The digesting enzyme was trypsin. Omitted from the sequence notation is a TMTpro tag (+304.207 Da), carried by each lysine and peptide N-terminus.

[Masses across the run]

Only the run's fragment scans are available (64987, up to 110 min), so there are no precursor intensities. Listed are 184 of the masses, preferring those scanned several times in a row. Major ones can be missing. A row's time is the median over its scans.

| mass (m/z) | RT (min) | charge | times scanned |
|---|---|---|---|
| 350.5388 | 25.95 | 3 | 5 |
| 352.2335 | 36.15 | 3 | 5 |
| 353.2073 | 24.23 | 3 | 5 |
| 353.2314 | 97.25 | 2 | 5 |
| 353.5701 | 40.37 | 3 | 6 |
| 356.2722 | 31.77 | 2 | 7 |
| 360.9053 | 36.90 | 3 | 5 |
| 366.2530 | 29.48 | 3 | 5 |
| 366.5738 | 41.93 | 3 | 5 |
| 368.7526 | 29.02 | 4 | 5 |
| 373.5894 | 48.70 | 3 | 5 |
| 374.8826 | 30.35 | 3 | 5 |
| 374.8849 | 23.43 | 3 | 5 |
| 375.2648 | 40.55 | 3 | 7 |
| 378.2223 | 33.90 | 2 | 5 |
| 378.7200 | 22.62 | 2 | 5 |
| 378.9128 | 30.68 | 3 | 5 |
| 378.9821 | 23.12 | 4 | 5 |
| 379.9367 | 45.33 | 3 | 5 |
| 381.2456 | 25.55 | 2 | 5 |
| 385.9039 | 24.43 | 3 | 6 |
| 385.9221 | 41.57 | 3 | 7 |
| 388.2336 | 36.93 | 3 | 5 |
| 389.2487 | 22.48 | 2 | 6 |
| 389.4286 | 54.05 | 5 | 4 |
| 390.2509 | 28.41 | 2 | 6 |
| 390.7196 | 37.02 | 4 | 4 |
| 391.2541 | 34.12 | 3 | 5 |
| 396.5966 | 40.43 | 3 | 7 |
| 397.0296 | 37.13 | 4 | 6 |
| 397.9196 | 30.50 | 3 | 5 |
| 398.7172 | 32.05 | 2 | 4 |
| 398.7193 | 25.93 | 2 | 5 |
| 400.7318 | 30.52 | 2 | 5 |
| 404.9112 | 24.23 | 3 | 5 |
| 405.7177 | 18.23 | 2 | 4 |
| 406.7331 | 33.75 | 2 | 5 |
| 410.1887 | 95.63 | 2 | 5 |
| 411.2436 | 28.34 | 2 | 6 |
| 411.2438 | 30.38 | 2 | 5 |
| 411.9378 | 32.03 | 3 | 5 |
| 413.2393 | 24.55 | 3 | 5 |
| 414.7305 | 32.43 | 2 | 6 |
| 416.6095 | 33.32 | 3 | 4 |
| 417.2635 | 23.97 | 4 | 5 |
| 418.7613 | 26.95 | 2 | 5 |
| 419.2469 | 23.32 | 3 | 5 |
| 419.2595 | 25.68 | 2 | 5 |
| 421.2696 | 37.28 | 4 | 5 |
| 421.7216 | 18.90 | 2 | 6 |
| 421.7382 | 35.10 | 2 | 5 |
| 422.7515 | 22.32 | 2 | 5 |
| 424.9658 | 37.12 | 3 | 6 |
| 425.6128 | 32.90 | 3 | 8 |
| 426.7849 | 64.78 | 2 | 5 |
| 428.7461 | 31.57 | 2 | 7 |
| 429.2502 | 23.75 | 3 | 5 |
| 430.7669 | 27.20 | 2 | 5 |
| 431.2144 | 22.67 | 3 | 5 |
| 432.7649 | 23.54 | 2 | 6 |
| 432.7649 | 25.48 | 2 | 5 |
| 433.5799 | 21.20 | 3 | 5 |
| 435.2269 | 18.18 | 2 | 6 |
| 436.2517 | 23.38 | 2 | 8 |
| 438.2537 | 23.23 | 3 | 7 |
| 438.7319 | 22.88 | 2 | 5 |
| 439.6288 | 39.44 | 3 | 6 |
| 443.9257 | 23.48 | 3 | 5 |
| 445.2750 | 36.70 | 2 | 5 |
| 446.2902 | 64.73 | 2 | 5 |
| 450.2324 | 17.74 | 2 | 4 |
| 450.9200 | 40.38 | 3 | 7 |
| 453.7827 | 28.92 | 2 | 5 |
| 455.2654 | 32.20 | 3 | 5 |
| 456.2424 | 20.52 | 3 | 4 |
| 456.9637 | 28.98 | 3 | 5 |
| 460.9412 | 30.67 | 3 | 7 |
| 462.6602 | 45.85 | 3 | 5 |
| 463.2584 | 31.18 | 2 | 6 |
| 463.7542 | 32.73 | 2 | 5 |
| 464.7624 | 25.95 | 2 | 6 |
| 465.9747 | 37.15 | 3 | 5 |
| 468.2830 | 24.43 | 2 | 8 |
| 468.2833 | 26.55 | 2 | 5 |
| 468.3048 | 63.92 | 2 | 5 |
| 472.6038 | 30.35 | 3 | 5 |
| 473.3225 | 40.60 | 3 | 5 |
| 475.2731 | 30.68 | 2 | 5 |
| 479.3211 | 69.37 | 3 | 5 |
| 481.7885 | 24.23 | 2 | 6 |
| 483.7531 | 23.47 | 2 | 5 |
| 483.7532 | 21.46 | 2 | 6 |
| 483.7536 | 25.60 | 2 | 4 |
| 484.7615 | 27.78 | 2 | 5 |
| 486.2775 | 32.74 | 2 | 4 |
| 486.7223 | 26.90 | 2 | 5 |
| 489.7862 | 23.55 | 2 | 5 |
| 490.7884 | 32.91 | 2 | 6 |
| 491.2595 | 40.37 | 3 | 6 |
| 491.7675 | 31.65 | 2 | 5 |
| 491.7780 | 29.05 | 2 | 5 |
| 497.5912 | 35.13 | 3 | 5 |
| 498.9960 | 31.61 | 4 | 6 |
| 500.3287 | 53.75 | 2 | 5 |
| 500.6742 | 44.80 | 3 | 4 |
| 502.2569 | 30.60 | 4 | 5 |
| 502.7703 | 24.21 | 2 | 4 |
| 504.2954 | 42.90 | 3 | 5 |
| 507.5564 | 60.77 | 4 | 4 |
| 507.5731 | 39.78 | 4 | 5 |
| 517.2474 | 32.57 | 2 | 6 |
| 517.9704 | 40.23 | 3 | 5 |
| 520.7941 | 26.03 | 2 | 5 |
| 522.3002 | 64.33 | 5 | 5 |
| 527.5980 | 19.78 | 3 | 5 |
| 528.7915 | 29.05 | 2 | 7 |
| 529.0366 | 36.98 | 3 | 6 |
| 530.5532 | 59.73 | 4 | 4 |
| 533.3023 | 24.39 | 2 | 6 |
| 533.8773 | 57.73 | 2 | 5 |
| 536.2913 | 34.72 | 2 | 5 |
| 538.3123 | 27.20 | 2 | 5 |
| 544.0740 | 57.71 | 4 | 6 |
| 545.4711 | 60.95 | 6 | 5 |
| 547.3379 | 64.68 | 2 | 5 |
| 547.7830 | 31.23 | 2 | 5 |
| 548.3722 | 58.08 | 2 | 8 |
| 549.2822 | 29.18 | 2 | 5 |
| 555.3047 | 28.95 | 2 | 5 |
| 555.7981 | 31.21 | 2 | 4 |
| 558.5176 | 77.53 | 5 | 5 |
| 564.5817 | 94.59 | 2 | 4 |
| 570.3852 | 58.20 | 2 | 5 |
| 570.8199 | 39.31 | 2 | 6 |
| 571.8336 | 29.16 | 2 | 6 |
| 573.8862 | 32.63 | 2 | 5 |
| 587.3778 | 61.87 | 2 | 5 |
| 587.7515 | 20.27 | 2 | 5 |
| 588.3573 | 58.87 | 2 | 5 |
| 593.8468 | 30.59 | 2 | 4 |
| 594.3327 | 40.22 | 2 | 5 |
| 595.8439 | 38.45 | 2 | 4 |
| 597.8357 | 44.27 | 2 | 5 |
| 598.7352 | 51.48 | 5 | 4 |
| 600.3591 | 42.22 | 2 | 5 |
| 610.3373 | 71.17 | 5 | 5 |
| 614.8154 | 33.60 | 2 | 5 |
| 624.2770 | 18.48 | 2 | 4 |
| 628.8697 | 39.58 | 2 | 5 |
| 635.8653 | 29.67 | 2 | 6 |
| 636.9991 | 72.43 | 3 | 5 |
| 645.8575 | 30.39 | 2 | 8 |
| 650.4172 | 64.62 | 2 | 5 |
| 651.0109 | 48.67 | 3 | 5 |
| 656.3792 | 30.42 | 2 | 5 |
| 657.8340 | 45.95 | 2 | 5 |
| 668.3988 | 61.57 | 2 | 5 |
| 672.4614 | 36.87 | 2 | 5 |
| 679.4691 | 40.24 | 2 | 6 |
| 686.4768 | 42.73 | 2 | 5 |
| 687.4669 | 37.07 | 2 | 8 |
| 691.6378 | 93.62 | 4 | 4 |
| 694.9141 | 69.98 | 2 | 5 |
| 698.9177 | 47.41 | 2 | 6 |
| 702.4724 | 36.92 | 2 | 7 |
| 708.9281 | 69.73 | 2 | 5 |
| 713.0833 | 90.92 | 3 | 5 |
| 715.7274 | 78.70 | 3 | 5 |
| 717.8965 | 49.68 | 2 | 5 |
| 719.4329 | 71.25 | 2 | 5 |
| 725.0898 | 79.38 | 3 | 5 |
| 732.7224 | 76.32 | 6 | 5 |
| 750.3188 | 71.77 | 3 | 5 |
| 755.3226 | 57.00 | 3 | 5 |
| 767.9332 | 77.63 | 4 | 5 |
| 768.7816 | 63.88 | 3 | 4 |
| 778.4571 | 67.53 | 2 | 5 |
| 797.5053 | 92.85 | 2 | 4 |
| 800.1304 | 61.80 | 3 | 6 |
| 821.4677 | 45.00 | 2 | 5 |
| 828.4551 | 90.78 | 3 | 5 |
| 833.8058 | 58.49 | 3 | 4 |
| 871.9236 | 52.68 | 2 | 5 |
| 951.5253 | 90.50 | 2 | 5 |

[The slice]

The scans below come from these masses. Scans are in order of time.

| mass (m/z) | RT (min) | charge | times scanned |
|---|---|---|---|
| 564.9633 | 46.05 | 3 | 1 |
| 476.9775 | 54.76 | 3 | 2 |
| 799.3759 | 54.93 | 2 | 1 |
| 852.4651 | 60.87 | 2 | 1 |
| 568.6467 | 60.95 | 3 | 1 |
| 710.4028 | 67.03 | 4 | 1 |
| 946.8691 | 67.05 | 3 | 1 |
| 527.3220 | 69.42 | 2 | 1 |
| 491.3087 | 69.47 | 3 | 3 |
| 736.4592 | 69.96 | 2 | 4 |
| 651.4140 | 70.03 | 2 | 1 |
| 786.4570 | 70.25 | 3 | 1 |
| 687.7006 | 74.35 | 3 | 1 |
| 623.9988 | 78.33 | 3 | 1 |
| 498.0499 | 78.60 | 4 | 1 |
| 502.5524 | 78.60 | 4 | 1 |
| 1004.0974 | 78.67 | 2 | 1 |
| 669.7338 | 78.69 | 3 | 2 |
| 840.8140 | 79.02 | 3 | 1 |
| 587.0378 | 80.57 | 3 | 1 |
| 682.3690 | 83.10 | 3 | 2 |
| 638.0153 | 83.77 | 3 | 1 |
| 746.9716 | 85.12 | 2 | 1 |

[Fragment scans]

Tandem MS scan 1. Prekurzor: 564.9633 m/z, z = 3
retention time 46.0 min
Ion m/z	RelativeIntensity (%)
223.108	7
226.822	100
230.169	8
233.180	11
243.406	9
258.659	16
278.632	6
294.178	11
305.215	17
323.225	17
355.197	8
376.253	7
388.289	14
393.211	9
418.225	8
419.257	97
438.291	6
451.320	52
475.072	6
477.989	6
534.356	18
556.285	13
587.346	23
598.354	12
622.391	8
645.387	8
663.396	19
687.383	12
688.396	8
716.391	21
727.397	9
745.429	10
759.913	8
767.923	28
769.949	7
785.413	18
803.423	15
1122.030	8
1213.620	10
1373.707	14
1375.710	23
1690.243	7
Rank 1: NPAESYEM[+15.9949]K
Reliability: 99%
Peak annotations: 305.215 (whole tag); 355.197 (y3-H2O++); 419.257 (b1); 451.320 (y1); 534.356 (y2-CH4SO); 587.346 (b3); 598.354 (y2); 663.396 (y3-CH4SO); 688.396 (a4); 716.391 (b4); 727.397 (y3); 785.413 (b5-H2O); 803.423 (b5)

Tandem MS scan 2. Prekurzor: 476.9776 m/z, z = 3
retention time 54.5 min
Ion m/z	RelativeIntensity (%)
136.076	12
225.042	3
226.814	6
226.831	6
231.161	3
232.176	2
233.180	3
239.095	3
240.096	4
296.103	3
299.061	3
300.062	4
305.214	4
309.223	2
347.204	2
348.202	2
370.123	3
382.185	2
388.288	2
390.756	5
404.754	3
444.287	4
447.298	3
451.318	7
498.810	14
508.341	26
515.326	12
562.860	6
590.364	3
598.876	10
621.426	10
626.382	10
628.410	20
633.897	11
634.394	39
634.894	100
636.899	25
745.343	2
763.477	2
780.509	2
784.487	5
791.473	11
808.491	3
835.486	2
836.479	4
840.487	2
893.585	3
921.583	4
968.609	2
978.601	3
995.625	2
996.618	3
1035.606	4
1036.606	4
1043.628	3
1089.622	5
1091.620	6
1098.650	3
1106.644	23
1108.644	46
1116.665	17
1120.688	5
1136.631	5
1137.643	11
Rank 1: RALYLGK
Reliability: 98%
Peak annotations: 136.076 (immonium Y); 231.161 (b1++); 305.214 (whole tag); 404.754 (b4++); 451.318 (y1); 508.341 (y2); 515.326 (b2-NH3); 621.426 (y3); 628.410 (b3-NH3); 780.509 (a4); 784.487 (y4); 791.473 (b4-NH3); 808.491 (b4); 893.585 (a5); 921.583 (b5); 968.609 (y6); 978.601 (b6)

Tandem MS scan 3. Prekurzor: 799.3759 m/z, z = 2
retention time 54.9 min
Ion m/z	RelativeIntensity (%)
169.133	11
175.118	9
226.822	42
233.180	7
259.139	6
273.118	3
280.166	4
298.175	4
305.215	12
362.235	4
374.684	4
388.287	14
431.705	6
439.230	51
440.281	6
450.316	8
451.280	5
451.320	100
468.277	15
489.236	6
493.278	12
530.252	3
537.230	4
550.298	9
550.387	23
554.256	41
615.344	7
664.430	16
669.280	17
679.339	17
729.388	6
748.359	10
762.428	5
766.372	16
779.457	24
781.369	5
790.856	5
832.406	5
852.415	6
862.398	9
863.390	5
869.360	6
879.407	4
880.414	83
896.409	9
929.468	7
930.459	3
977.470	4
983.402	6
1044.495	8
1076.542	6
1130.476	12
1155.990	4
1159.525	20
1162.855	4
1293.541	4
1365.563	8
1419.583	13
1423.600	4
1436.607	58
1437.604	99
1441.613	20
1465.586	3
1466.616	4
Rank 1: YFNAEDDYTR
Reliability: 99%
Peak annotations: 175.118 (y1); 259.139 (y2-NH3); 305.215 (whole tag); 439.230 (y3); 440.281 (a1); 468.277 (b1); 537.230 (y4-NH3); 554.256 (y4); 615.344 (b2); 669.280 (y5); 729.388 (b3); 790.856 (precursor-NH3++); 869.360 (y7); 929.468 (b5); 983.402 (y8); 1044.495 (b6); 1130.476 (y9); 1159.525 (b7)

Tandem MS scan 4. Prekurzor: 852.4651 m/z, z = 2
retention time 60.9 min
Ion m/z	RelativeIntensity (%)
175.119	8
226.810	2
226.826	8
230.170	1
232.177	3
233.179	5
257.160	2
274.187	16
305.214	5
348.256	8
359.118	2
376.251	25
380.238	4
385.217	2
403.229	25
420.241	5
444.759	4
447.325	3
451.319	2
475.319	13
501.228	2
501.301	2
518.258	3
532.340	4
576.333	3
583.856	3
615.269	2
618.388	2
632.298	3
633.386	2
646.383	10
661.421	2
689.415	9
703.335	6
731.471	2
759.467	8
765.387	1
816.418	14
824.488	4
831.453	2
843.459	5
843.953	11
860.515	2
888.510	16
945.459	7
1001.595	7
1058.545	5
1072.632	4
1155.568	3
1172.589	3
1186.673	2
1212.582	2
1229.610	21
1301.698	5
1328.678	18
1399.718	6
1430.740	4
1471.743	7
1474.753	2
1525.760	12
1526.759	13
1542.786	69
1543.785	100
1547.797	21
Rank 1: AVGNLELANDEVR
Reliability: 99%
Peak annotations: 175.119 (y1); 257.160 (y2-NH3); 274.187 (y2); 305.214 (whole tag); 348.256 (a1); 359.118 (internal-NDE); 376.251 (b1); 385.217 (y3-H2O); 403.229 (y3); 447.325 (a2); 475.319 (b2); 501.228 (y4-NH3); 518.258 (y4); 532.340 (b3); 615.269 (y5-NH3); 618.388 (a4); 632.298 (y5); 646.383 (b4); 703.335 (y6); 731.471 (a5); 759.467 (b5); 816.418 (y7); 843.459 (precursor-H2O++); 843.953 (precursor-NH3++); 860.515 (a6); 888.510 (b6); 945.459 (y8); 1001.595 (b7); 1058.545 (y9); 1072.632 (b8); 1155.568 (y10-NH3); 1172.589 (y10); 1186.673 (b9); 1212.582 (y11-NH3); 1229.610 (y11); 1301.698 (b10); 1328.678 (y12); 1430.740 (b11)

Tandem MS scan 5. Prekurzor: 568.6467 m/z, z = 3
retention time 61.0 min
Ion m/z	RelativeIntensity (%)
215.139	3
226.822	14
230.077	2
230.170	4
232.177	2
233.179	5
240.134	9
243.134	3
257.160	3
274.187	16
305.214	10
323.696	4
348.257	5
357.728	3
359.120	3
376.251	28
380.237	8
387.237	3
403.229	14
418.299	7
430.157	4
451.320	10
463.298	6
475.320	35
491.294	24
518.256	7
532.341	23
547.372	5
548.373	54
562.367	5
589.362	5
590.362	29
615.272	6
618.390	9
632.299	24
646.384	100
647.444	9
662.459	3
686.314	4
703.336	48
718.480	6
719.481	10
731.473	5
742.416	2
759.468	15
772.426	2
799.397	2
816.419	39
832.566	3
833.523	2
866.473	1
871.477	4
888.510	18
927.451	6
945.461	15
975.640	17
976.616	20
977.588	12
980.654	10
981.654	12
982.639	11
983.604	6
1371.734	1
The same neutral mass as scan 4, at another charge and at about the same time. The peaks in common include that scan's b6, y2, y3, y4, y5, y6, y7 and y8.
Rank 1: AVGNLELANDEVR
Reliability: 99%
Peak annotations: 215.139 (internal-LE-CO); 230.077 (internal-ND); 243.134 (internal-LE); 257.160 (y2-NH3); 274.187 (y2); 305.214 (whole tag); 348.257 (a1); 359.120 (internal-NDE); 376.251 (b1); 403.229 (y3); 430.157 (internal-ANDE); 475.320 (b2); 518.256 (y4); 532.341 (b3); 615.272 (y5-NH3); 618.390 (a4); 632.299 (y5); 646.384 (b4); 686.314 (y6-NH3); 703.336 (y6); 731.473 (a5); 759.468 (b5); 799.397 (y7-NH3); 816.419 (y7); 871.477 (b6-NH3); 888.510 (b6); 927.451 (y8-H2O); 945.461 (y8)

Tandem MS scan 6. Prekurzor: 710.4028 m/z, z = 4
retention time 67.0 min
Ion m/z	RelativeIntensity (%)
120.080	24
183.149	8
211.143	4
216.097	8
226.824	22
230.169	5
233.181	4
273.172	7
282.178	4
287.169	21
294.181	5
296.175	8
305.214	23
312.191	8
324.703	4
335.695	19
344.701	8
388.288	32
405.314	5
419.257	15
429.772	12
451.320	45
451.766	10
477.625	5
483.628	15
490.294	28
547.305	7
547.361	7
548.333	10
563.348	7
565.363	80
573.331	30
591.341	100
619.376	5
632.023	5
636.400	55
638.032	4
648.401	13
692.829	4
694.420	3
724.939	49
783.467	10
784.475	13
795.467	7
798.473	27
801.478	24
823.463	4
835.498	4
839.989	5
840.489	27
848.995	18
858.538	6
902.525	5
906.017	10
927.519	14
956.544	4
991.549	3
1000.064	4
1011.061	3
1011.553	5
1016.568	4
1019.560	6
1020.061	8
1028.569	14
Rank 1: NATPITNKFTNTSGFANK
Reliability: 99%
Peak annotations: 120.080 (immonium F); 183.149 (internal-PI-CO); 211.143 (internal-PI); 216.097 (internal-TN); 294.181 (internal-TPI-H2O); 305.214 (whole tag); 312.191 (internal-TPI); 419.257 (b1); 451.320 (y1); 490.294 (b2); 548.333 (y2-NH3); 563.348 (a3); 565.363 (y2); 573.331 (b3-H2O); 591.341 (b3); 619.376 (y3-NH3); 636.400 (y3); 648.401 (internal-TNK); 694.420 (internal-NKF); 724.939 (b8++); 783.467 (y4); 795.467 (internal-TNKF); 798.473 (b9++); 801.478 (b5); 823.463 (y5-NH3); 839.989 (b10-H2O++); 840.489 (y5); 848.995 (b10++); 858.538 (internal-PITNK); 902.525 (b6); 906.017 (b11++); 927.519 (y6); 956.544 (b12++); 991.549 (b13-NH3++); 1000.064 (b13++); 1016.568 (b7); 1019.560 (y13++); 1020.061 (b14-NH3++); 1028.569 (y7)

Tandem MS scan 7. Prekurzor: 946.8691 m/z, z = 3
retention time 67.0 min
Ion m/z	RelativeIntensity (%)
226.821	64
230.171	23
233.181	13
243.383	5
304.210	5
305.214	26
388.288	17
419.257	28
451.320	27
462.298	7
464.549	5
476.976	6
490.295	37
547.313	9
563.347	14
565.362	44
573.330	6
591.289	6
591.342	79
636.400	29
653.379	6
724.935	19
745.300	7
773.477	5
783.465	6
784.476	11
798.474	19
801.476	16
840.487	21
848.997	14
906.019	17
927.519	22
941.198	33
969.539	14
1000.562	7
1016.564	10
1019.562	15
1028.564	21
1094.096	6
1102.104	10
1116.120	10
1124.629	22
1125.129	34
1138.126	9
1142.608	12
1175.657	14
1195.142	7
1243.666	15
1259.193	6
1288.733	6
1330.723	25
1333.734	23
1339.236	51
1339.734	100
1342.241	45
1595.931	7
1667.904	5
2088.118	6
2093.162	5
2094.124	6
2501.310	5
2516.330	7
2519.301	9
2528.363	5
The same neutral mass as scan 6, in a different charge state and at about the same time. Shared peaks include that scan's y1, y2, y3, y4, y5, y6, y7 and y13++.
Rank 1: NATPITNKFTNTSGFANK
Reliability: 99%
Peak annotations: 305.214 (whole tag); 419.257 (b1); 451.320 (y1); 462.298 (a2); 490.295 (b2); 563.347 (a3); 565.362 (y2); 573.330 (b3-H2O); 591.342 (b3); 636.400 (y3); 724.935 (b8++); 773.477 (a5); 783.465 (y4); 798.474 (b9++); 801.476 (b5); 840.487 (y5); 848.997 (b10++); 906.019 (b11++); 927.519 (y6); 941.198 (precursor-NH3+++); 1016.564 (b7); 1019.562 (y13++); 1028.564 (y7); 1102.104 (b15++); 1116.120 (y15-NH3++); 1124.629 (y15++); 1125.129 (y15++ iso1); 1142.608 (y8); 1243.666 (y9); 1595.931 (b9)

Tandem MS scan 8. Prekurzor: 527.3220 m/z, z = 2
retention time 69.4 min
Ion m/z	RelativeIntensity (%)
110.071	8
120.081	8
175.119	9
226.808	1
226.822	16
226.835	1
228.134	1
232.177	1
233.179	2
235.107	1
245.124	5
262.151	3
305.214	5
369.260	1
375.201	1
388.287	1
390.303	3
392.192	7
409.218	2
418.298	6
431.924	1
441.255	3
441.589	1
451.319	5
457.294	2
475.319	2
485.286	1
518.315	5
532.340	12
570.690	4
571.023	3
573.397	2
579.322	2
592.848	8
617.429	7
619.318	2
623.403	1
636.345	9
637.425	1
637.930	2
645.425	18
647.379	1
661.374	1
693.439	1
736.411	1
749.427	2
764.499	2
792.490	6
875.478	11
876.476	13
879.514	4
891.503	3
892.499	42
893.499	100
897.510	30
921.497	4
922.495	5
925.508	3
Rank 1: LGGIFSR
Reliability: 99%
Peak annotations: 120.081 (immonium F); 175.119 (y1); 228.134 (internal-GGI); 245.124 (y2-NH3); 262.151 (y2); 305.214 (whole tag); 375.201 (internal-GGIF); 390.303 (a1); 392.192 (y3-NH3); 409.218 (y3); 418.298 (b1); 475.319 (b2); 518.315 (precursor-H2O++); 532.340 (b3); 579.322 (y5); 617.429 (a4); 619.318 (y6-NH3); 636.345 (y6); 645.425 (b4); 764.499 (a5); 792.490 (b5)

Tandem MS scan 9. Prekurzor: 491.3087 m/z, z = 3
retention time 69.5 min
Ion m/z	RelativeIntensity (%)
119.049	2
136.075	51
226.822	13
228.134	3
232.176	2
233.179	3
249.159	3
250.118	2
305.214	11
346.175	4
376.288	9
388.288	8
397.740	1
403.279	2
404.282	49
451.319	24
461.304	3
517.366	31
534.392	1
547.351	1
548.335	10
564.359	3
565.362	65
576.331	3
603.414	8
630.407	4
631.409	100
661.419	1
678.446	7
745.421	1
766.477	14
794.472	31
Rank 1: VINYLNK
Reliability: 99%
Peak annotations: 136.075 (immonium Y); 228.134 (internal-IN); 305.214 (whole tag); 376.288 (a1); 404.282 (b1); 451.319 (y1); 517.366 (b2); 547.351 (y2-H2O); 548.335 (y2-NH3); 565.362 (y2); 603.414 (a3); 631.409 (b3); 661.419 (y3-NH3); 678.446 (y3); 766.477 (a4); 794.472 (b4)

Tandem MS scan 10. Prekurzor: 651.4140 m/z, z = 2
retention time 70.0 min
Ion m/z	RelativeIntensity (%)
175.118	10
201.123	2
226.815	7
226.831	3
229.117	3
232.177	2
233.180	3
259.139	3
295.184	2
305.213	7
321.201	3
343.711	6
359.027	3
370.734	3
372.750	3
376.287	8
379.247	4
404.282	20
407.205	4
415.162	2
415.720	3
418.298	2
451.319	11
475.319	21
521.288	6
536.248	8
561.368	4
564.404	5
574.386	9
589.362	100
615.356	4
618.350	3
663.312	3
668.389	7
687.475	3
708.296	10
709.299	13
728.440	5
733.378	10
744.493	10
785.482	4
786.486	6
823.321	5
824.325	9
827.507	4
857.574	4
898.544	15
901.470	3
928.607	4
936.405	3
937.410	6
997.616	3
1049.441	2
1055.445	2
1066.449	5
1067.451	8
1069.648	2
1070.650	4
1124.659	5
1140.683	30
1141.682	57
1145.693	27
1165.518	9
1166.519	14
Rank 1: VAVLGLAQAR
Reliability: 99%
Peak annotations: 175.118 (y1); 305.213 (whole tag); 376.287 (a1); 404.282 (b1); 475.319 (b2); 574.386 (b3); 615.356 (y6); 687.475 (b4); 728.440 (y7); 744.493 (b5); 827.507 (y8); 857.574 (b6); 898.544 (y9); 928.607 (b7)
Probable co-eluting peptide: VANPVVELDGDEMTR, 3+, precursor 650.34. Ions: 407.205 (y3); 536.248 (y4); 589.362 (b3); 708.296 (y6); 785.482 (b5); 823.321 (y7); 936.405 (y8)

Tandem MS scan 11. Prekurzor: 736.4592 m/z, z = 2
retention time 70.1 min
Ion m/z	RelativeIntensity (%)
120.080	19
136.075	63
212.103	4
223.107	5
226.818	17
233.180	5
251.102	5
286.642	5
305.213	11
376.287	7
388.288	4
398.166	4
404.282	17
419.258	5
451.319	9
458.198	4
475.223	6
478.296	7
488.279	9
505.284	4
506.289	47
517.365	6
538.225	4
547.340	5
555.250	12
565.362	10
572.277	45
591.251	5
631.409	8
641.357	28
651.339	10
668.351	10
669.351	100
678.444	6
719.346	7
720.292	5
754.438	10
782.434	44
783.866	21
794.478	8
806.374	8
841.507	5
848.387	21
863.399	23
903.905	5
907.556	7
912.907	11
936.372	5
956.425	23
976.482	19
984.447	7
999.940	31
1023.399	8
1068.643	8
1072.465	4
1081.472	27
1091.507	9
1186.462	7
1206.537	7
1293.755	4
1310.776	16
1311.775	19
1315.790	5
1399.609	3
The same neutral mass as scan 9, in a different charge state. The peaks in common include that scan's b1, b2, b3, b4, y1, y2 and y3.
Rank 1: VINYLNK
Reliability: 99%
Peak annotations: 136.075 (immonium Y); 305.213 (whole tag); 376.287 (a1); 404.282 (b1); 451.319 (y1); 517.365 (b2); 565.362 (y2); 631.409 (b3); 678.444 (y3); 794.478 (b4); 841.507 (y4); 907.556 (b5); 1068.643 (y6)
Probable co-eluting peptide: GGSYIYSSEEGFRDDIGSFPNGER, 4+, precursor 736.60. Ions: 419.258 (b2); 475.223 (y4); 506.289 (b3); 572.277 (y5); 669.351 (b4); 719.346 (y6); 782.434 (b5); 806.374 (y7); 863.399 (y8); 976.482 (y9); 1091.507 (y10); 1206.537 (y11)

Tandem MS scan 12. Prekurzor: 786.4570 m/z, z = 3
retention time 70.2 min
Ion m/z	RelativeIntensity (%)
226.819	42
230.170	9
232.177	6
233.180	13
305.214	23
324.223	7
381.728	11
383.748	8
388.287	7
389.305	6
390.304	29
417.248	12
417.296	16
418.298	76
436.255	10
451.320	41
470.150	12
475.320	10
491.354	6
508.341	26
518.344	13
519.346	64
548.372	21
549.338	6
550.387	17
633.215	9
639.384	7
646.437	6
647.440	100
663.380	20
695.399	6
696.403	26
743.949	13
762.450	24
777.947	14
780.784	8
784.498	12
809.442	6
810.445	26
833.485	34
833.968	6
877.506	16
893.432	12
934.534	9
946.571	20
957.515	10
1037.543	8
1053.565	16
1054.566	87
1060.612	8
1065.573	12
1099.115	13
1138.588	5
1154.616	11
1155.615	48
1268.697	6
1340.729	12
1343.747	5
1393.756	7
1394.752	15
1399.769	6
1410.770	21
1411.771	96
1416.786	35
Rank 1: MINVALNNGTLQHPVK
Reliability: 99%
Peak annotations: 305.214 (whole tag); 324.223 (y3++); 436.255 (b1); 451.320 (y1); 549.338 (b2); 550.387 (y2); 647.440 (y3); 663.380 (b3); 762.450 (b4); 780.784 (precursor-NH3+++); 784.498 (y4); 833.485 (b5); 946.571 (b6); 1060.612 (b7)

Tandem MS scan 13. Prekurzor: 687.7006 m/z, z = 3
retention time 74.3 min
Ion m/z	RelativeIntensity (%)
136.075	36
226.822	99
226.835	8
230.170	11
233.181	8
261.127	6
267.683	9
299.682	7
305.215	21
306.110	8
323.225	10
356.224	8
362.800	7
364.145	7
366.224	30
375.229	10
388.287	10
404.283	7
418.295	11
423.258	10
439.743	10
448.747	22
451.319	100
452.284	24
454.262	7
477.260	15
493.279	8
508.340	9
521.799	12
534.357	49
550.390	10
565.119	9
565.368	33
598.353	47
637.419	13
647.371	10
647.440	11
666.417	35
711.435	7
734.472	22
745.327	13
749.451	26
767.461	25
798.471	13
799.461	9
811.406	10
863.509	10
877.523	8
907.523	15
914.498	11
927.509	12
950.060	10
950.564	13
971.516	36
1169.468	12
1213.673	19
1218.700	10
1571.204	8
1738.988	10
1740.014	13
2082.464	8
Rank 1: FLTTM[+15.9949]GYESLM[+15.9949]K
Reliability: 99%
Peak annotations: 136.075 (immonium Y); 267.683 (y2-CH4SO++); 299.682 (y2++); 305.215 (whole tag); 306.110 (internal-TM[+15.9949]G); 356.224 (y3++); 451.319 (y1); 452.284 (b1); 534.357 (y2-CH4SO); 565.368 (b2); 598.353 (y2); 647.440 (y3-CH4SO); 666.417 (b3); 711.435 (y3); 734.472 (y4-CH4SO); 749.451 (b4-H2O); 767.461 (b4); 798.471 (y4); 863.509 (y5-CH4SO); 907.523 (b6-CH4SO); 914.498 (b5); 927.509 (y5); 971.516 (b6)

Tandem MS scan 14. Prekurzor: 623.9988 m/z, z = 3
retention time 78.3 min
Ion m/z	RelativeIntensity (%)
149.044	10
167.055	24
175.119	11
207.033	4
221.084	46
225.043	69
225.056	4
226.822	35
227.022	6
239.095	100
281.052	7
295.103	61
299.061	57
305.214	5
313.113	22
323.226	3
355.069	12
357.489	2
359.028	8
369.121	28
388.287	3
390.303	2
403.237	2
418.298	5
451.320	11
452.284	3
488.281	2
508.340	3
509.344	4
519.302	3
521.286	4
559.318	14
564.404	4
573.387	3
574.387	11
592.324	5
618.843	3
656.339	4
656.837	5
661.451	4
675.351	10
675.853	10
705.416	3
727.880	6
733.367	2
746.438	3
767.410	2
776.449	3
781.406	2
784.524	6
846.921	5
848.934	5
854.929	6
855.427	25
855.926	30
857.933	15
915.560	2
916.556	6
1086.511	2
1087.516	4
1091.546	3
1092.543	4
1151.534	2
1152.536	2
Rank 1: unknown

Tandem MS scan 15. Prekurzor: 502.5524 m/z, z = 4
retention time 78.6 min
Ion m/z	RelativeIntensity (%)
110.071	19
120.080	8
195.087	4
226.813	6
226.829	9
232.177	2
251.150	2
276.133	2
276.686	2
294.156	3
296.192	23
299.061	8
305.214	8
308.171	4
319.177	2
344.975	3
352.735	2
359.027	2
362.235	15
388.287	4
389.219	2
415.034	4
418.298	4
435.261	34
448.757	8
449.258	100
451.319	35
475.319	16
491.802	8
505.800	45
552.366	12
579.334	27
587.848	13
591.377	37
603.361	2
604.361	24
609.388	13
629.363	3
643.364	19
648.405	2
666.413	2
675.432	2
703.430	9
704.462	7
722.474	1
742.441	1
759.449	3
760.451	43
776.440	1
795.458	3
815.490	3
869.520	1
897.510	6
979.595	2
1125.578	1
Rank 1: GIEVGHIFQLGTK
Reliability: 99%
Peak annotations: 110.071 (immonium H); 120.080 (immonium F); 195.087 (internal-GH); 251.150 (internal-HI); 276.133 (internal-FQ); 276.686 (y2++); 294.156 (internal-VGH); 296.192 (y3-H2O++); 305.214 (whole tag); 308.171 (internal-GHI); 352.735 (y4-H2O++); 362.235 (b1); 389.219 (internal-IFQ); 449.258 (b6++); 451.319 (y1); 475.319 (b2); 505.800 (b7++); 552.366 (y2); 579.334 (b8++); 591.377 (y3-H2O); 604.361 (b3); 609.388 (y3); 643.364 (b9++); 675.432 (a4); 703.430 (b4); 704.462 (y4-H2O); 722.474 (y4); 742.441 (b5-H2O); 760.451 (b5); 869.520 (a6); 897.510 (b6); 979.595 (y6-H2O)

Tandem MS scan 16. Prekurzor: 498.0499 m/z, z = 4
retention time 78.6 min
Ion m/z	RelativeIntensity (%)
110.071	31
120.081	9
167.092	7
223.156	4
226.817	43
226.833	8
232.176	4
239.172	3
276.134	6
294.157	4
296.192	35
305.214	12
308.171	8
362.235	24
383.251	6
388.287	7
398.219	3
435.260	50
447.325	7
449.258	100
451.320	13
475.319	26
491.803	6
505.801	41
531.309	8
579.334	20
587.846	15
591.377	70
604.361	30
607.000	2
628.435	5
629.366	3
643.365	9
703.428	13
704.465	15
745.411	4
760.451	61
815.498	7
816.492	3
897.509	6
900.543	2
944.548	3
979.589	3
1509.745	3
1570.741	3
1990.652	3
Compared with scan 15, the neutral mass is about 18.01 Da lighter. Recurring here: that scan's b4, b5, b6, b6++, b7++, b8++, b9++ and y1. Moved by the same mass: that scan's y3 to 591.377, y4 to 704.465.
Rank 1: GIEVGHIFQLGT[-18.0106]K
Reliability: 90%
Peak annotations: 110.071 (immonium H); 120.081 (immonium F); 276.134 (internal-FQ); 294.157 (internal-VGH); 296.192 (y3++); 305.214 (whole tag); 308.171 (internal-GHI); 362.235 (b1); 398.219 (internal-HIF); 447.325 (a2); 449.258 (b6++); 451.320 (y1); 475.319 (b2); 505.801 (b7++); 579.334 (b8++); 591.377 (y3); 604.361 (b3); 643.365 (b9++); 703.428 (b4); 704.465 (y4); 760.451 (b5); 815.498 (y5-NH3); 897.509 (b6); 979.589 (y6)

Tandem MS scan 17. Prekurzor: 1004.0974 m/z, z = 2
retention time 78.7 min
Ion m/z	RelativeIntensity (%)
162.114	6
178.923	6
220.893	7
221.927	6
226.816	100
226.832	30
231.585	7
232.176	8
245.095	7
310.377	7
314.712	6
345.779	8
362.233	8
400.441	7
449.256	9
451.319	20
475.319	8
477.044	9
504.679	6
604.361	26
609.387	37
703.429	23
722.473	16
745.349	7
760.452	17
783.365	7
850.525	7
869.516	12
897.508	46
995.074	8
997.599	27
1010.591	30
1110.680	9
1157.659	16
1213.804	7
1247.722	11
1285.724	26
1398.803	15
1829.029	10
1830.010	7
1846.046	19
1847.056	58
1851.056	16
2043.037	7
Same neutral mass as scan 15, in a different charge state and at about the same time. Recurring here: scan 15's b3, b4, b5, b6, b6++, y1, y3 and y4.
Rank 1: GIEVGHIFQLGTK
Reliability: 99%
Peak annotations: 362.233 (b1); 449.256 (b6++); 451.319 (y1); 475.319 (b2); 604.361 (b3); 609.387 (y3); 703.429 (b4); 722.473 (y4); 760.452 (b5); 850.525 (y5); 869.516 (a6); 897.508 (b6); 997.599 (y6); 1010.591 (b7); 1110.680 (y7); 1157.659 (b8); 1285.724 (b9); 1398.803 (b10)

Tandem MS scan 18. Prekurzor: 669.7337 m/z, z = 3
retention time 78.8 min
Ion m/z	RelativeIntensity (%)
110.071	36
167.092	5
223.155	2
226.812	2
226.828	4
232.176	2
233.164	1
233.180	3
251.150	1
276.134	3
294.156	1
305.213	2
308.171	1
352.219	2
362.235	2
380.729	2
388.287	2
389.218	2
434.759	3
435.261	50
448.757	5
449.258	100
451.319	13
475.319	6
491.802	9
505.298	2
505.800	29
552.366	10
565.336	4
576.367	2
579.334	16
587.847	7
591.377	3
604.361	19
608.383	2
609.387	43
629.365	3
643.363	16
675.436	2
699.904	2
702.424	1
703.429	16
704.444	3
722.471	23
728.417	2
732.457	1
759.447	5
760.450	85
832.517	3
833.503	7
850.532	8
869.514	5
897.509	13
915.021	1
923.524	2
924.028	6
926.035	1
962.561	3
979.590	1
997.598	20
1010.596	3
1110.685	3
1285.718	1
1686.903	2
Same neutral mass as scan 17, in a different charge state and at about the same time. Shared peaks include that scan's b7, b9, y1, y3, y4, y5, y6 and y7.
Rank 1: GIEVGHIFQLGTK
Reliability: 99%
Peak annotations: 110.071 (immonium H); 223.155 (internal-HI-CO); 251.150 (internal-HI); 276.134 (internal-FQ); 294.156 (internal-VGH); 305.213 (whole tag); 308.171 (internal-GHI); 362.235 (b1); 389.218 (internal-IFQ); 449.258 (b6++); 451.319 (y1); 475.319 (b2); 505.800 (b7++); 552.366 (y2); 576.367 (a3); 579.334 (b8++); 591.377 (y3-H2O); 604.361 (b3); 609.387 (y3); 643.363 (b9++); 675.436 (a4); 699.904 (b10++); 702.424 (y10++); 703.429 (b4); 722.471 (y4); 728.417 (b11++); 732.457 (a5); 760.450 (b5); 832.517 (y5-H2O); 833.503 (y5-NH3); 850.532 (y5); 869.514 (a6); 897.509 (b6); 979.590 (y6-H2O); 997.598 (y6); 1010.596 (b7); 1110.685 (y7); 1285.718 (b9)

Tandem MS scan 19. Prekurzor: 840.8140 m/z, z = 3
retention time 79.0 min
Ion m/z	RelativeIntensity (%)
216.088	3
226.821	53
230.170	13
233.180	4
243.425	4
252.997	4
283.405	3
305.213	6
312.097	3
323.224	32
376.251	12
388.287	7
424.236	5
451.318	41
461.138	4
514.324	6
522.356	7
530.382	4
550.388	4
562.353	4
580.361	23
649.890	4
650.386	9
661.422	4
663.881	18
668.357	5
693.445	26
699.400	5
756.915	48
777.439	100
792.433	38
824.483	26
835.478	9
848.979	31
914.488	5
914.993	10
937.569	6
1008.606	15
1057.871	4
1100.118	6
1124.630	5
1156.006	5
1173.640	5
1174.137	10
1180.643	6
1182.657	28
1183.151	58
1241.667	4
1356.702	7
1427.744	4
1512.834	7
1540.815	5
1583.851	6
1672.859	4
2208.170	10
Rank 1: ATYALLAKQYGVTWNGR
Reliability: 40%
Peak annotations: 305.213 (whole tag); 376.251 (b1); 756.915 (y10++); 792.433 (y11++); 824.483 (b5); 848.979 (y12++); 937.569 (b6); 1008.606 (b7); 1512.834 (y10); 1583.851 (y11)

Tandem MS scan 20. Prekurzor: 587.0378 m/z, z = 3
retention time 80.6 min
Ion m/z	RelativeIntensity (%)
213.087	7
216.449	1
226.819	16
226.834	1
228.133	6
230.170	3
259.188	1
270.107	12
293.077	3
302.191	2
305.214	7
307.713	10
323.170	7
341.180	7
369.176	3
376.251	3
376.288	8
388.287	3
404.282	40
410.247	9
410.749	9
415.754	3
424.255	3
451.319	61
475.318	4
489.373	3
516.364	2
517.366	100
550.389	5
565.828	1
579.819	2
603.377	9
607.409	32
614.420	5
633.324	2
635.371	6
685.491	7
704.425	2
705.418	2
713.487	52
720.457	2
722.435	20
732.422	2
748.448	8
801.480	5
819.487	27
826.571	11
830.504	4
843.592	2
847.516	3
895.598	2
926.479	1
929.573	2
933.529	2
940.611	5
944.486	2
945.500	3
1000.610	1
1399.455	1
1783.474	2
Rank 1: VIPVLNPDGVK
Reliability: 99%
Peak annotations: 213.087 (internal-PD); 228.133 (internal-LN); 270.107 (internal-PDG); 305.214 (whole tag); 369.176 (internal-PDGV); 376.288 (a1); 404.282 (b1); 410.247 (y5++); 424.255 (internal-PVLN); 451.319 (y1); 489.373 (a2); 517.366 (b2); 550.389 (y2); 607.409 (y3); 614.420 (b3); 685.491 (a4); 704.425 (y4-H2O); 713.487 (b4); 722.435 (y4); 801.480 (y5-H2O); 819.487 (y5); 826.571 (b5); 933.529 (y6); 940.611 (b6)

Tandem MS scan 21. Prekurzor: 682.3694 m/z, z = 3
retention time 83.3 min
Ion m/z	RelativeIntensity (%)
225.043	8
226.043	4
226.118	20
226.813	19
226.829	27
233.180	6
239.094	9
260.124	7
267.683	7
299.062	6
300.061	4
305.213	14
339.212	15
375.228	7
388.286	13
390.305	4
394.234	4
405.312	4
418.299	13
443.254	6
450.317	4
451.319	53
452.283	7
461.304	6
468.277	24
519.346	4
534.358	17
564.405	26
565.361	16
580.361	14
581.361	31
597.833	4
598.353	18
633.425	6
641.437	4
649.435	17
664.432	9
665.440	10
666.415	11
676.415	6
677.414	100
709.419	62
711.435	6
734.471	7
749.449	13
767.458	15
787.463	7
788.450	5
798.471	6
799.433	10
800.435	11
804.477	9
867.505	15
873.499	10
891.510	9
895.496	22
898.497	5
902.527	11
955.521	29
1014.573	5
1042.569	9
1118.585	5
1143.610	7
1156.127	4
Compared with scan 13, this peptide measures about 15.99 Da lighter. Recurring here: scan 13's b1, b2, b3, b4, y1, y2, y3 and y4. Shifted by that mass: scan 13's b5 to 898.497, b6 to 955.521.
Rank 1: FLTTMGYESLM[+15.9949]K
Reliability: 99%
Peak annotations: 305.213 (whole tag); 451.319 (y1); 452.283 (b1); 534.358 (y2-CH4SO); 565.361 (b2); 598.353 (y2); 666.415 (b3); 711.435 (y3); 734.471 (y4-CH4SO); 749.449 (b4-H2O); 767.458 (b4); 798.471 (y4); 898.497 (b5); 955.521 (b6); 1118.585 (b7)
Probable co-eluting peptide: YIQWFTPQPEK, 3+, precursor 682.38. Ions: 580.361 (y2); 581.361 (b2); 677.414 (y3); 709.419 (b3); 895.496 (b4); 902.527 (y5); 1042.569 (b5); 1143.610 (b6)

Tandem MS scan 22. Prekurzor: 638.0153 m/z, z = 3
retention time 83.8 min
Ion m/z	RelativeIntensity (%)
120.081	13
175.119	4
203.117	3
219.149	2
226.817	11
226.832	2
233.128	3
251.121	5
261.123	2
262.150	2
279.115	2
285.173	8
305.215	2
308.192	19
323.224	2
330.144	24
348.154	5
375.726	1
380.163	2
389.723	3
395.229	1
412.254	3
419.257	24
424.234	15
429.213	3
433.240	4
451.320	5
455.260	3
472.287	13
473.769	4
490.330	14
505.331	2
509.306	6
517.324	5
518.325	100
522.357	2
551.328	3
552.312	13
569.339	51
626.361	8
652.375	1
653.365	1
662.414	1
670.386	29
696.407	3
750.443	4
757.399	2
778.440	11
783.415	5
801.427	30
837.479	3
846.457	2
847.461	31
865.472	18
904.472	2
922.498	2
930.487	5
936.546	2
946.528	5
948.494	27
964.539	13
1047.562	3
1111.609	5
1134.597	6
Rank 1: NVPYSVFMTPPLSR
Reliability: 99%
Peak annotations: 120.081 (immonium F); 175.119 (y1); 233.128 (internal-PY-CO); 251.121 (internal-FM-CO); 261.123 (internal-PY); 262.150 (y2); 279.115 (internal-FM); 285.173 (y5++); 305.215 (whole tag); 330.144 (internal-PYS-H2O); 348.154 (internal-PYS); 380.163 (internal-FMT); 395.229 (internal-PPLS); 419.257 (b1); 455.260 (y4-NH3); 472.287 (y4); 490.330 (a2); 518.325 (b2); 551.328 (y5-H2O); 552.312 (y5-NH3); 569.339 (y5); 652.375 (y6-H2O); 653.365 (y6-NH3); 670.386 (y6); 750.443 (a4); 778.440 (b4); 783.415 (y7-H2O); 801.427 (y7); 837.479 (a5); 847.461 (b5-H2O); 865.472 (b5); 930.487 (y8-H2O); 936.546 (a6); 946.528 (b6-H2O); 948.494 (y8); 964.539 (b6); 1047.562 (y9); 1111.609 (b7); 1134.597 (y10)

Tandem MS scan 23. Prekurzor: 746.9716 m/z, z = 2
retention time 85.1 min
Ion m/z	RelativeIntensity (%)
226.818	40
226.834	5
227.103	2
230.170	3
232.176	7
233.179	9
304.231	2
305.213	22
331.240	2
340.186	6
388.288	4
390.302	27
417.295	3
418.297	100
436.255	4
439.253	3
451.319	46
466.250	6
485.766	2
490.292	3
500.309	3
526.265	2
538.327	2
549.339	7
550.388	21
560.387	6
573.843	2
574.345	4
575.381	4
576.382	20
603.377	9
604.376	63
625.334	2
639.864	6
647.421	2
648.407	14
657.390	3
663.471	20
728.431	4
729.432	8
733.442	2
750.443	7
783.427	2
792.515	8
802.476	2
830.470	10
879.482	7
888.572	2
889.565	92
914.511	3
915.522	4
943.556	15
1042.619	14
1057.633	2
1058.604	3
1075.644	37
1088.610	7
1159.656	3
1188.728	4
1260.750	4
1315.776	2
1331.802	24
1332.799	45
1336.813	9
Rank 1: LWPELVK
Reliability: 99%
Peak annotations: 227.103 (internal-PE); 305.213 (whole tag); 340.186 (internal-PEL); 390.302 (a1); 418.297 (b1); 439.253 (internal-PELV); 451.319 (y1); 526.265 (internal-WPEL); 538.327 (y6++); 550.388 (y2); 576.382 (a2); 604.376 (b2); 663.471 (y3); 792.515 (y4); 802.476 (a4); 830.470 (b4); 889.565 (y5); 943.556 (b5); 1042.619 (b6); 1057.633 (y6-H2O); 1075.644 (y6)

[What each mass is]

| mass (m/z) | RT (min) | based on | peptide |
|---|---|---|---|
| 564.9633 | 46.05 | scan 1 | NPAESYEM[+15.9949]K |
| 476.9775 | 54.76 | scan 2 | RALYLGK |
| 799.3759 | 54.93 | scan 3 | YFNAEDDYTR |
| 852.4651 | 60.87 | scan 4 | AVGNLELANDEVR |
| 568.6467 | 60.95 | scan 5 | AVGNLELANDEVR |
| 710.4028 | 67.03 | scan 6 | NATPITNKFTNTSGFANK |
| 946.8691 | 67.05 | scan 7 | NATPITNKFTNTSGFANK |
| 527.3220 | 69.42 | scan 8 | LGGIFSR |
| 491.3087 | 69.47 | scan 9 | VINYLNK |
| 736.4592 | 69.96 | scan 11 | VINYLNK |
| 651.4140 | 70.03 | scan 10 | VAVLGLAQAR |
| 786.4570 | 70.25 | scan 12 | MINVALNNGTLQHPVK |
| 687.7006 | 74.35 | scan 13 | FLTTM[+15.9949]GYESLM[+15.9949]K |
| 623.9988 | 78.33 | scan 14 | unlabelled |
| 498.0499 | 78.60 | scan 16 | GIEVGHIFQLGT[-18.0106]K |
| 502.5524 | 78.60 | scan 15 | GIEVGHIFQLGTK |
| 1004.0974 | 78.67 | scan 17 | GIEVGHIFQLGTK |
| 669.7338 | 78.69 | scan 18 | GIEVGHIFQLGTK |
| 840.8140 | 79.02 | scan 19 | ATYALLAKQYGVTWNGR (only a guess) |
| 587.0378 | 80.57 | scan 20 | VIPVLNPDGVK |
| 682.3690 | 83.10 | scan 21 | FLTTMGYESLM[+15.9949]K |
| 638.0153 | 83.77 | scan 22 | NVPYSVFMTPPLSR |
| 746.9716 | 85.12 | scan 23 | LWPELVK |